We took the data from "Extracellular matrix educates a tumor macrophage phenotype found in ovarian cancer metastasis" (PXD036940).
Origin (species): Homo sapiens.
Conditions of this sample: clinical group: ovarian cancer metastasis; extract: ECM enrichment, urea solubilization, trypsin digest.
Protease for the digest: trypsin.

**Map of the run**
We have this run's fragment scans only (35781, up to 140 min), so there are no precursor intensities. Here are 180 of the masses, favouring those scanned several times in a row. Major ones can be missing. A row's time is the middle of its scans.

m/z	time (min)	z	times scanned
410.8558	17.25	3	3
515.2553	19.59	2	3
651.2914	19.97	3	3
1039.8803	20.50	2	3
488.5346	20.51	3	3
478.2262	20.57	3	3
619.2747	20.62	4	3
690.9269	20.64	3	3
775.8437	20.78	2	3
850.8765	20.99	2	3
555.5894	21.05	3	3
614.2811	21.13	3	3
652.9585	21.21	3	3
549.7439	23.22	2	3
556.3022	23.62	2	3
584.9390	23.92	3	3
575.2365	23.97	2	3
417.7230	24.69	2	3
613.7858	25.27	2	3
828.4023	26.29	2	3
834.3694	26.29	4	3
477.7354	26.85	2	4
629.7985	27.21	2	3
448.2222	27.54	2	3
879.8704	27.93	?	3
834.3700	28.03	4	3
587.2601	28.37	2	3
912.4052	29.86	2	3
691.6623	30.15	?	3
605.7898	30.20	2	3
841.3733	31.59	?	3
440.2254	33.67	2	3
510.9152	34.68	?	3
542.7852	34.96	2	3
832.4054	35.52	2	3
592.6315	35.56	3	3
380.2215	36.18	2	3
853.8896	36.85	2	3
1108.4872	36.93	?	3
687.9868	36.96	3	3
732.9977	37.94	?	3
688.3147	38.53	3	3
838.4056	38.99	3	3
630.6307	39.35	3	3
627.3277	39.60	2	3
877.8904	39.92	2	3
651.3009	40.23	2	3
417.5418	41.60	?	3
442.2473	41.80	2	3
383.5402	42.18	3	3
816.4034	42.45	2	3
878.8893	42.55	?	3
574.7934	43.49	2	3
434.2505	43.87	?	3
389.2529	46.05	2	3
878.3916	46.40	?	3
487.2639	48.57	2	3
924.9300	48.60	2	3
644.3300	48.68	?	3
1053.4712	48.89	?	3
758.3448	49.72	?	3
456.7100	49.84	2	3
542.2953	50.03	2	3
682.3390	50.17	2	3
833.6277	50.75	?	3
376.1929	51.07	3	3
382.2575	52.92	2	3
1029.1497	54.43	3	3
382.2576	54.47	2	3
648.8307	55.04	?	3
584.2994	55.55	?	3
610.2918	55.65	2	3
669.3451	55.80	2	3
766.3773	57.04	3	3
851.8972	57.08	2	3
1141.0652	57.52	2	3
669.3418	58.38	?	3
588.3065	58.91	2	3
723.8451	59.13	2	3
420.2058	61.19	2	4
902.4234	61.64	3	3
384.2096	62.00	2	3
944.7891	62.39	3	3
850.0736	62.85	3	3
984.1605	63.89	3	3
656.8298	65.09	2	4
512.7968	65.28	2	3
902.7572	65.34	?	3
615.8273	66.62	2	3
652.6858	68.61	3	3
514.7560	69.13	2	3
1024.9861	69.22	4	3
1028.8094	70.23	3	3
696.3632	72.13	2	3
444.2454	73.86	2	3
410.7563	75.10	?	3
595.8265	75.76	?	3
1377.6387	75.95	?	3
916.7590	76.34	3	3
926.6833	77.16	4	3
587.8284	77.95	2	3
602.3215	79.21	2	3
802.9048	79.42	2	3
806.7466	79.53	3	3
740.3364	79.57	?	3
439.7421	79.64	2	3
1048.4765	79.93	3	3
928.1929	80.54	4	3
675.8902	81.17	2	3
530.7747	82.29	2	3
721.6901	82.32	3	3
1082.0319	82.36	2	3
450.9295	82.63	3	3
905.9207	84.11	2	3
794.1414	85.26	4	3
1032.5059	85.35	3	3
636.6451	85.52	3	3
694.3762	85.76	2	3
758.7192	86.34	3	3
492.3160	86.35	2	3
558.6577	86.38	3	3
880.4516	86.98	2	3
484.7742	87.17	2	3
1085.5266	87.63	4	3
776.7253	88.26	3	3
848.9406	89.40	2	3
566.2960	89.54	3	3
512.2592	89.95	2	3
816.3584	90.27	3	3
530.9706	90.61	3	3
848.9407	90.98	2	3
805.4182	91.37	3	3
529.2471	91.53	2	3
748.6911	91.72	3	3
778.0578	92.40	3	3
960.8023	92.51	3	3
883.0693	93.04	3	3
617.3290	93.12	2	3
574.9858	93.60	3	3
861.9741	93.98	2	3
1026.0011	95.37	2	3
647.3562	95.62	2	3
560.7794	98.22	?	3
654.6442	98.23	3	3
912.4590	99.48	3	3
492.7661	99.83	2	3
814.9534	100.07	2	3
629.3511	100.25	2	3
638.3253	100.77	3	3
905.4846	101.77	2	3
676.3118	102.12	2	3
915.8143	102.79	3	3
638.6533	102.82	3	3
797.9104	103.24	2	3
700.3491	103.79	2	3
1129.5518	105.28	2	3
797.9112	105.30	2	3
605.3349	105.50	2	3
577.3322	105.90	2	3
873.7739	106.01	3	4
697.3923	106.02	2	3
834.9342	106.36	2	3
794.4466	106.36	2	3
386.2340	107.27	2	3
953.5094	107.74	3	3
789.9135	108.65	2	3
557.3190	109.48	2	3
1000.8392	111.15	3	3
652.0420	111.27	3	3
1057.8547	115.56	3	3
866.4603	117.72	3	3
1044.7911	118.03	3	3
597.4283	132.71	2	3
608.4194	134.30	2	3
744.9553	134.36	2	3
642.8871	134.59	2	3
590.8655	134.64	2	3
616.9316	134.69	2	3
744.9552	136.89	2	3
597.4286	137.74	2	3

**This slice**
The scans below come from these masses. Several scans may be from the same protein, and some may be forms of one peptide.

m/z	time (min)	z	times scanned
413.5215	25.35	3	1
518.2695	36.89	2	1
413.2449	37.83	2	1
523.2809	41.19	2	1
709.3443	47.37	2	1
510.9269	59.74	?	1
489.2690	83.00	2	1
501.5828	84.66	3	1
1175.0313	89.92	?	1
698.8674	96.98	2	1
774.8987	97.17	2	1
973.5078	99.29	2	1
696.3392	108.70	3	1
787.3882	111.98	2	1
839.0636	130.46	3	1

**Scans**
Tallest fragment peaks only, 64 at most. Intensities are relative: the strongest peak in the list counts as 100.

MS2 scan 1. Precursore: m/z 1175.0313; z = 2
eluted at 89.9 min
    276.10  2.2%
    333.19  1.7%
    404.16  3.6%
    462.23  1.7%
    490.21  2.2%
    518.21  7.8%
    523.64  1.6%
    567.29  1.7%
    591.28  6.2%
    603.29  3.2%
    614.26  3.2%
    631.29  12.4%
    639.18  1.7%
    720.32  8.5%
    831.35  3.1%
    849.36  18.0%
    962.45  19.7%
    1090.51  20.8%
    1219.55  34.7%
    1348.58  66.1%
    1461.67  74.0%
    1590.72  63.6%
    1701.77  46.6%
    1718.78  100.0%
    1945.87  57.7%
Candidate: M(+15.99)QQNIQELEEQLEEEESAR
Certainty: 99%
Annotated peaks: 1718.78 -> y14, 1461.67 -> y12, 1348.58 -> y11, 1590.72 -> y13, 1701.77 -> y14-17, 1219.55 -> y10, 1090.51 -> y9, 962.45 -> y8, 849.36 -> y7, 631.29 -> b5, 720.32 -> y6, 518.21 -> b4, 591.28 -> y5, 404.16 -> b3, 614.26 -> b5-17, 603.29 -> a5, 831.35 -> y7-18, 276.10 -> b2, 490.21 -> a4, 333.19 -> y3, 567.29 -> b5-64, 462.23 -> y4

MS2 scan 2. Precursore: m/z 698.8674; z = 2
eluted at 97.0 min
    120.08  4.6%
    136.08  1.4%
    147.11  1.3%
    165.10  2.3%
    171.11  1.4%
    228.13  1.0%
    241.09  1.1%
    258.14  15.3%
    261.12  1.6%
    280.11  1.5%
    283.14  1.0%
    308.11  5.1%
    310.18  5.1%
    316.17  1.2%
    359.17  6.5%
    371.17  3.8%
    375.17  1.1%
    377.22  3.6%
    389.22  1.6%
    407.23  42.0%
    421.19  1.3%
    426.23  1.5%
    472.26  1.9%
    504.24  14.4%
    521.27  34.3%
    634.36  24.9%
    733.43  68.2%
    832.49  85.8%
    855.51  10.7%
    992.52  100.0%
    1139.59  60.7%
Candidate: SGLFC(+57.02)VVINPYK
Certainty: 99%
Annotated peaks: 992.52 -> y8, 832.49 -> y7, 733.43 -> y6, 1139.59 -> y9, 407.23 -> y3, 521.27 -> y4, 634.36 -> y5, 258.14 -> b3, 504.24 -> y4-17, 359.17 -> internal C(+57.02)VV, 310.18 -> y2, 308.11 -> internal FC(+57.02), 120.08 -> imm F, 472.26 -> internal C(+57.02)VVI, 261.12 -> internal PY, 389.22 -> y3-18, 280.11 -> internal FC(+57.02)-28, 136.08 -> imm Y, 171.11 -> internal GL, 147.11 -> y1, 421.19 -> internal LFC(+57.02), 375.17 -> internal NPY, 228.13 -> internal IN

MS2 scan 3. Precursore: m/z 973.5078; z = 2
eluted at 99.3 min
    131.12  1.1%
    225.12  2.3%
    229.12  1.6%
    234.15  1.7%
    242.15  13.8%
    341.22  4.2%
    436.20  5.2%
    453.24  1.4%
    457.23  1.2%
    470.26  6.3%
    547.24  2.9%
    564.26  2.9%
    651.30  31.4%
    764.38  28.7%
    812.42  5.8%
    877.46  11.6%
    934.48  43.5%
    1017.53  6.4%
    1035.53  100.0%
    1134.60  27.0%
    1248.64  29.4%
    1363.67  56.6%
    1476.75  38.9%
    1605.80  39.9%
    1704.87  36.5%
Candidate: LQVELDNVTGLLSQSDSK
Certainty: 99%
Annotated peaks: 1035.53 -> y10, 1363.67 -> y13, 934.48 -> y9, 1605.80 -> y15, 1476.75 -> y14, 1704.87 -> y16, 651.30 -> y6, 1248.64 -> y12, 764.38 -> y7, 1134.60 -> y11, 242.15 -> b2, 877.46 -> y8, 1017.53 -> y10-18, 470.26 -> b4, 436.20 -> y4, 341.22 -> b3, 547.24 -> y5-17, 564.26 -> y5, 225.12 -> b2-17, 234.15 -> y2, 229.12 -> internal VE, 453.24 -> b4-17, 457.23 -> internal VELD

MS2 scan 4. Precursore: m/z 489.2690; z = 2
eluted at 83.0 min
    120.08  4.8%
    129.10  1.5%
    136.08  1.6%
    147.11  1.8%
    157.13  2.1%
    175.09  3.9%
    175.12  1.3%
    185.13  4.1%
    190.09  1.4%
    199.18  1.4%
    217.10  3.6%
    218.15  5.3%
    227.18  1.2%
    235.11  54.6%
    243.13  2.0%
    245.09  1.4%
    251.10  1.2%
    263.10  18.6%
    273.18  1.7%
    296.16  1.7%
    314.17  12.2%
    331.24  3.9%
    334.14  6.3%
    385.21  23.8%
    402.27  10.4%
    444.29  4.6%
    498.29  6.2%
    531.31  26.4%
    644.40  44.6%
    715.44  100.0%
Candidate: DFALEALAK
Certainty: 50%
Could also be: DFAIEALAK (prob. 50%)
Annotated peaks under the best match: 715.44 -> y7, 235.11 -> a2, 644.40 -> y6, 531.31 -> y5, 385.21 -> internal ALEA, 263.10 -> b2, 314.17 -> internal ALE, 402.27 -> y4, 334.14 -> b3, 218.15 -> y2, 120.08 -> imm F, 185.13 -> internal AL, 157.13 -> internal AL-28, 243.13 -> internal LE, 147.11 -> y1, 296.16 -> internal ALE-18, 129.10 -> y1-18, 245.09 -> b2-18

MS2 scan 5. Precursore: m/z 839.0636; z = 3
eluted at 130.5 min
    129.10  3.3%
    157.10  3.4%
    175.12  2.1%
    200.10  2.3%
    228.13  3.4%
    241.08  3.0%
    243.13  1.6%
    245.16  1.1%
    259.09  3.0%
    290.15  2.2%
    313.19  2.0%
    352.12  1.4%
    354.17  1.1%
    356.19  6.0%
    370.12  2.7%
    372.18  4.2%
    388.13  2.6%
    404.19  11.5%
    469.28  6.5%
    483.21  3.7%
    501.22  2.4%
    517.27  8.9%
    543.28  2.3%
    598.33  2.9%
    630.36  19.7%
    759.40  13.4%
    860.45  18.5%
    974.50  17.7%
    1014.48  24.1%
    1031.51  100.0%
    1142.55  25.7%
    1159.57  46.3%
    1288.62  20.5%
Candidate: (+43.01)-IAQLEEELEEEQGNTELINDR
Certainty: 85%
Annotated peaks: 1031.51 -> y9, 1159.57 -> y10, 1142.55 -> y10-17, 1014.48 -> y9-17, 1288.62 -> y11, 630.36 -> y5, 860.45 -> y7, 974.50 -> y8, 759.40 -> y6, 404.19 -> y3, 517.27 -> y4, 469.28 -> b4, 356.19 -> b3, 372.18 -> internal LEE, 157.10 -> b1, 228.13 -> b2, 129.10 -> a1, 241.08 -> internal EE-18, 259.09 -> internal EE, 370.12 -> internal EEE-18, 388.13 -> internal EEE, 501.22 -> internal LEEE, 200.10 -> internal AQ, 290.15 -> y2, 175.12 -> y1, 313.19 -> internal AQL, 243.13 -> internal LE, 354.17 -> internal LEE-18

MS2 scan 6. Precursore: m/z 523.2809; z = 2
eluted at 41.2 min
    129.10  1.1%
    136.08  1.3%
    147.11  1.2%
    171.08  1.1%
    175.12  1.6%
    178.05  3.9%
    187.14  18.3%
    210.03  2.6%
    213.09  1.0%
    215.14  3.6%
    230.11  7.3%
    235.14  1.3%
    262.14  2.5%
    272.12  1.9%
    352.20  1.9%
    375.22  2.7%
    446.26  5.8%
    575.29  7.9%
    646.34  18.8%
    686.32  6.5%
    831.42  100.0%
Candidate: TLGQAEALDK
Certainty: 99%
Annotated peaks: 831.42 -> y8, 646.34 -> y6, 187.14 -> a2, 446.26 -> y4, 215.14 -> b2, 375.22 -> y3, 262.14 -> y2, 272.12 -> internal AEA, 147.11 -> y1, 129.10 -> y1-18

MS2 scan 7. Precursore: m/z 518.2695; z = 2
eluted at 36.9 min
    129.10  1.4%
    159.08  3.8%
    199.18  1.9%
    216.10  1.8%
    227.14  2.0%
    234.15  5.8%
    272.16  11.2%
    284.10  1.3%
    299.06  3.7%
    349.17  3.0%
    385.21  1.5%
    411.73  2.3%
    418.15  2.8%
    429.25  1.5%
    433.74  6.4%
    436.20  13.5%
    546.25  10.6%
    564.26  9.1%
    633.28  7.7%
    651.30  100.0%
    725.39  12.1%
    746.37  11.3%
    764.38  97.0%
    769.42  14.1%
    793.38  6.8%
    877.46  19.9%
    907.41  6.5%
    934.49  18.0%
Against scan 3, the neutral mass is about 910.48 Da lighter. The peaks in common include that scan's y2, y4, y5, y6, y7, y8 and y9.
Candidate: TGLLSQSDSK
Certainty: 99%
Annotated peaks: 651.30 -> y6, 764.38 -> y7, 877.46 -> y8, 934.49 -> y9, 436.20 -> y4, 746.37 -> y7-18, 272.16 -> b3, 564.26 -> y5, 633.28 -> y6-18, 234.15 -> y2, 159.08 -> b2, 349.17 -> y3, 216.10 -> internal SQ, 129.10 -> y1-18

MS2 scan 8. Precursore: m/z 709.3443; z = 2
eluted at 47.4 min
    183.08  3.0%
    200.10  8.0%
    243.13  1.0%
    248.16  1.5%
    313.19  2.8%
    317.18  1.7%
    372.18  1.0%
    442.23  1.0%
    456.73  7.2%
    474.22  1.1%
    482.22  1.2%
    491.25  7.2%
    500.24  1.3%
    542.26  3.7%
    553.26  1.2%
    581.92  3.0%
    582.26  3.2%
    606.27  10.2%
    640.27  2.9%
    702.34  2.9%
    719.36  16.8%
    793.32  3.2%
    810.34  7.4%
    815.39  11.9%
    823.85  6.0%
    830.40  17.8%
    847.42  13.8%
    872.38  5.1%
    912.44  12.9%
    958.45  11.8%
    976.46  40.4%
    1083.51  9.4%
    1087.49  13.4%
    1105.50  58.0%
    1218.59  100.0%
Candidate: AQLEEQLDNETK
Certainty: 99%
Annotated peaks: 1218.59 -> y10, 1105.50 -> y9, 976.46 -> y8, 830.40 -> y7-17, 719.36 -> y6, 847.42 -> y7, 1087.49 -> y9-18, 958.45 -> y8-18, 606.27 -> y5, 200.10 -> b2, 491.25 -> y4, 183.08 -> b2-17, 702.34 -> y6-17, 313.19 -> b3, 248.16 -> y2, 500.24 -> internal QLEE, 553.26 -> y9^2, 474.22 -> y4-17, 372.18 -> internal LEE, 442.23 -> b4, 243.13 -> internal LE

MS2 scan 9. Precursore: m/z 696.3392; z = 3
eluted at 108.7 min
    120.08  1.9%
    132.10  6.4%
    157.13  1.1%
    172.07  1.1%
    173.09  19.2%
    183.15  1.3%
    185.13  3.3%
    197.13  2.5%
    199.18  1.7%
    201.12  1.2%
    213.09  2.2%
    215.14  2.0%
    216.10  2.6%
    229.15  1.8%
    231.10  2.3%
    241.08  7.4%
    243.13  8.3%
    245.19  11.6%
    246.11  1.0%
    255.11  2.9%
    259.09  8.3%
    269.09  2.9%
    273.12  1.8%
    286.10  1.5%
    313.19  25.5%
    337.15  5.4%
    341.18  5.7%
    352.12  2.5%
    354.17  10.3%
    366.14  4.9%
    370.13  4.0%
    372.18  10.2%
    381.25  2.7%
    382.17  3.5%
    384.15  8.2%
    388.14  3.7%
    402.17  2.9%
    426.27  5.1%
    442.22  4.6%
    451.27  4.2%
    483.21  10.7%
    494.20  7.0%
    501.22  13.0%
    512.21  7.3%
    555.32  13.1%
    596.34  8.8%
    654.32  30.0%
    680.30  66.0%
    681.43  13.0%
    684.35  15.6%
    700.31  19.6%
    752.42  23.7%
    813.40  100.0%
Candidate: IAQLEEELEEEQGNTELI
Certainty: 90%
Annotated peaks: 813.40 -> b7, 313.19 -> b3, 684.35 -> b6, 555.32 -> b5, 501.22 -> internal LEEE, 245.19 -> y2, 372.18 -> internal LEE, 132.10 -> y1, 426.27 -> b4, 370.13 -> internal EEE-18, 388.14 -> internal EEE, 185.13 -> b2, 255.11 -> internal GNT-18, 273.12 -> internal GNT, 157.13 -> a2

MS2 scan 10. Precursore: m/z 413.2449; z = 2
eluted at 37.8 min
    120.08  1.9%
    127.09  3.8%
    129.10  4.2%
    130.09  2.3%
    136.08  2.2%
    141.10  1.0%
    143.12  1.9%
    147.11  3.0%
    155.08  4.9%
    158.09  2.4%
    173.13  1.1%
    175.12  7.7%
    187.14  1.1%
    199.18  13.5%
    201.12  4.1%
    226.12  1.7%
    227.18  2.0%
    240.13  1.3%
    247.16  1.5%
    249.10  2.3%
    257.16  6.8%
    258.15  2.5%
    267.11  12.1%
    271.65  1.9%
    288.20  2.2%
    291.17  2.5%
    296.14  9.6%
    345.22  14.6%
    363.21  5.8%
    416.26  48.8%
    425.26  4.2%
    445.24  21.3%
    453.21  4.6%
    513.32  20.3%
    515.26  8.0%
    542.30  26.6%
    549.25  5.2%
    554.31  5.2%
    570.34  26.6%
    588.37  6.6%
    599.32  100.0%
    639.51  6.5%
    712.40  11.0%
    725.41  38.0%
Candidate: ILGPPGSGK
Certainty: 99%
Annotated peaks: 599.32 -> y7, 542.30 -> y6, 445.24 -> y5, 199.18 -> a2, 712.40 -> y8, 155.08 -> internal GP, 129.10 -> y1-18, 127.09 -> internal GP-28, 147.11 -> y1, 291.17 -> y3, 130.09 -> y1-17, 227.18 -> b2, 271.65 -> y6^2

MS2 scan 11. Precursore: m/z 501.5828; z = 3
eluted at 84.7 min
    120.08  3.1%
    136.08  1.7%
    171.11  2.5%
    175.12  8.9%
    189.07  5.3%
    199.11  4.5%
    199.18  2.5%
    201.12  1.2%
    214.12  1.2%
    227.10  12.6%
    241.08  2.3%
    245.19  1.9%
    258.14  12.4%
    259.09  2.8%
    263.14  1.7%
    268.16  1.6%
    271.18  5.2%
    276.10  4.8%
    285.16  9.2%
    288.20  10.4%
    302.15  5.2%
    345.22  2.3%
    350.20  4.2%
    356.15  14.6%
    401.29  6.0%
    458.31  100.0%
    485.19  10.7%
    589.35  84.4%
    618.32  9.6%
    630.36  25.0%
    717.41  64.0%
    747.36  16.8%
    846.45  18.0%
Candidate: MGIPEEEQMGLLR
Certainty: 99%
Annotated peaks: 458.31 -> y4, 589.35 -> y5, 717.41 -> y6, 846.45 -> y7, 356.15 -> internal PEE, 227.10 -> internal PE, 288.20 -> y2, 175.12 -> y1, 401.29 -> y3, 189.07 -> b2, 302.15 -> b3, 271.18 -> y2-17, 199.11 -> internal PE-28, 259.09 -> internal EE, 171.11 -> internal GI, 241.08 -> internal EE-18

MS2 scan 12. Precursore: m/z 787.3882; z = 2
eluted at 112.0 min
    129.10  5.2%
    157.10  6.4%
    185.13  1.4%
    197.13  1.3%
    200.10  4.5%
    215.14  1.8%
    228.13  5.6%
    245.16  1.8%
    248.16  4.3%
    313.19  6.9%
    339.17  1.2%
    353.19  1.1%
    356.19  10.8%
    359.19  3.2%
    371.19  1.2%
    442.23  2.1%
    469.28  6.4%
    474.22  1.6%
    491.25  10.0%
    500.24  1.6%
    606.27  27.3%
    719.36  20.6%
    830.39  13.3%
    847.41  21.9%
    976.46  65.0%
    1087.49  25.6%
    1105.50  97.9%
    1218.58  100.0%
Against scan 8, this peptide measures about 156.09 Da heavier. Recurring here: scan 8's y2, y4, y5, y6, y7, y8, y9 and y10. Moved by the same mass: that scan's b2 to 356.19 (b3 here), b3 to 469.28 (b4 here).
Candidate: (+43.01)-IAQLEEQLDNETK
Certainty: 85%
Annotated peaks: 1218.58 -> y10, 1105.50 -> y9, 976.46 -> y8, 606.27 -> y5, 1087.49 -> y9-18, 847.41 -> y7, 719.36 -> y6, 830.39 -> y7-17, 356.19 -> b3, 491.25 -> y4, 313.19 -> internal AQL, 469.28 -> b4, 157.10 -> b1, 228.13 -> b2, 129.10 -> a1, 200.10 -> internal AQ, 248.16 -> y2, 359.19 -> y3-18, 442.23 -> internal AQLE, 474.22 -> y4-17, 371.19 -> internal QLE, 339.17 -> b3-17

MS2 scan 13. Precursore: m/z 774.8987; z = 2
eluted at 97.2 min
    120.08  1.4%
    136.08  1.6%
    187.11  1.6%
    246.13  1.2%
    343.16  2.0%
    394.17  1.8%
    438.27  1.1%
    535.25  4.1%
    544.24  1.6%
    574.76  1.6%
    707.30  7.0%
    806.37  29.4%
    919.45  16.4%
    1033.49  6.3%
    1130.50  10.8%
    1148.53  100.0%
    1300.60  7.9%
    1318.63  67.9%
Candidate: EREEYVLNDIGVI
Certainty: 99%
Annotated peaks: 1148.53 -> b9, 1318.63 -> b11, 806.37 -> b6, 919.45 -> b7, 1130.50 -> b9-18, 707.30 -> b5, 1033.49 -> b8, 343.16 -> internal LND, 574.76 -> b9^2, 544.24 -> b4, 136.08 -> imm Y

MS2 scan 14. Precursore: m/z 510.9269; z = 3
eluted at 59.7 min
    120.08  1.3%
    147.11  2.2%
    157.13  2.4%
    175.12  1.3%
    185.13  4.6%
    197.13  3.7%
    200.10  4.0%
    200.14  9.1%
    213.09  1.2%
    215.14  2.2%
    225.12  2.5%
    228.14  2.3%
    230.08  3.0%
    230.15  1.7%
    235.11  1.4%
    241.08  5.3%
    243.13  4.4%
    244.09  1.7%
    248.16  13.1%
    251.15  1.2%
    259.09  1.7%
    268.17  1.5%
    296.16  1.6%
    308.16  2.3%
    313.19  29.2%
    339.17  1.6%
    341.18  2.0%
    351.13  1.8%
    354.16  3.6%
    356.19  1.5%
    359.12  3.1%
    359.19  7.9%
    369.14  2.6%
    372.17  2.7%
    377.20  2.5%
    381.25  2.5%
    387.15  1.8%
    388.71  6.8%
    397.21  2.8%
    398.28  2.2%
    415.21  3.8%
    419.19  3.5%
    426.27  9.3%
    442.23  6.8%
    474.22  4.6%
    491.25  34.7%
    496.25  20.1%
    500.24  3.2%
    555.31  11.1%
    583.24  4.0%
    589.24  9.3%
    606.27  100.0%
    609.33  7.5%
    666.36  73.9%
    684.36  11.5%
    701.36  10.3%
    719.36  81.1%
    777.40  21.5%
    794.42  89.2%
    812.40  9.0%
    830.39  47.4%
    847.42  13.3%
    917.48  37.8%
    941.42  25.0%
Against scan 12, this peptide measures about 43.00 Da lighter. The peaks in common include scan 12's y2, y4, y5, y6 and y7. Moved by the same mass: that scan's b2 to 185.13, b3 to 313.19, b4 to 426.27.
Candidate: IAQLEEQLDNETK
Certainty: 99%
Annotated peaks: 606.27 -> y5, 719.36 -> y6, 830.39 -> y7-17, 491.25 -> y4, 313.19 -> b3, 847.42 -> y7, 248.16 -> y2, 684.36 -> b6, 555.31 -> b5, 426.27 -> b4, 589.24 -> y5-17, 359.19 -> y3-18, 442.23 -> internal AQLE, 241.08 -> internal EE-18, 474.22 -> y4-17, 185.13 -> b2, 243.13 -> internal LE, 200.10 -> internal AQ, 415.21 -> y7-18^2, 500.24 -> internal QLEE, 359.12 -> internal DNE, 230.08 -> internal DN, 369.14 -> internal EEQ-18, 225.12 -> internal LE-18, 377.20 -> y3, 157.13 -> a2, 215.14 -> internal LE-28, 398.28 -> a4, 147.11 -> y1, 387.15 -> internal EEQ, 259.09 -> internal EE, 244.09 -> internal NE, 230.15 -> y2-18, 296.16 -> b3-17

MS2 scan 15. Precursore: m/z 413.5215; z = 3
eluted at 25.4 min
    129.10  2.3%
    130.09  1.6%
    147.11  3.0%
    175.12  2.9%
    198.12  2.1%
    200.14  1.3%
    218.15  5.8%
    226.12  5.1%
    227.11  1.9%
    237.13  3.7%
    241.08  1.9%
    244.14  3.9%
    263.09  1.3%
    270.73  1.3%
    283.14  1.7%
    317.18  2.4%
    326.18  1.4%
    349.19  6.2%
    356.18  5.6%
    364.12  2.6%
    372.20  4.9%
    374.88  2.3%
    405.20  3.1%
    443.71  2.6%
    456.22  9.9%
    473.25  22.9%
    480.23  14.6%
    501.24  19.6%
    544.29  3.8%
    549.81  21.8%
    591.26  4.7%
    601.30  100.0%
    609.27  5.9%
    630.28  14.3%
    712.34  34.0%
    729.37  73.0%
Candidate: SRQEEEMMAK
Certainty: 99%
Annotated peaks: 473.25 -> a4, 501.24 -> b4, 480.23 -> y4, 630.28 -> b5, 349.19 -> y3, 609.27 -> y5, 218.15 -> y2, 372.20 -> b3, 591.26 -> y5-18, 244.14 -> b2, 147.11 -> y1, 129.10 -> y1-18, 227.11 -> b2-17, 130.09 -> y1-17, 200.14 -> y2-18

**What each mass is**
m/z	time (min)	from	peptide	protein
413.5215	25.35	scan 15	SRQEEEMMAK	MYH9
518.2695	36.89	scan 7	TGLLSQSDSK	MYH9
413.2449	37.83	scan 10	ILGPPGSGK	AK4
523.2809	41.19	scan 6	TLGQAEALDK	AK4
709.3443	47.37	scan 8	AQLEEQLDNETK	MYH9
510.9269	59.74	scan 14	IAQLEEQLDNETK	MYH9
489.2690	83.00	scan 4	DFALEALAK (I or L uncertain)	MYH9 (or a close relative)
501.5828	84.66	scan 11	MGIPEEEQMGLLR	MYH9
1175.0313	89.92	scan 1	M(+15.99)QQNIQELEEQLEEEESAR	MYH9
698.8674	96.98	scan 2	SGLFC(+57.02)VVINPYK	MYH9 (or a close relative)
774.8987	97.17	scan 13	EREEYVLNDIGVI	F13A1
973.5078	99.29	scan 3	LQVELDNVTGLLSQSDSK	MYH9
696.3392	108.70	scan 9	IAQLEEELEEEQGNTELI	MYH9
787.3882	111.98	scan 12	(+43.01)-IAQLEEQLDNETK	MYH9
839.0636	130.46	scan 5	(+43.01)-IAQLEEELEEEQGNTELINDR	MYH9

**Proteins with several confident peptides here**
- Scans 1, 2, 3, 4, 5, 7, 8, 9, 11, 12, 14 and 15: 11 peptides of Myosin-9 (MYH9, P35579). These scans cover residues 114-125, 329-341, 411-419, 841-850, 941-959, 1278-1295, 1731-1751 and 1816-1828 of its 1960 residues. 2 of the peptides could also come from a close relative.
- Scans 6 and 10: 2 peptides of Adenylate kinase 4, mitochondrial (AK4, P27144). These scans cover residues 10-18 and 93-102 of its 223 residues.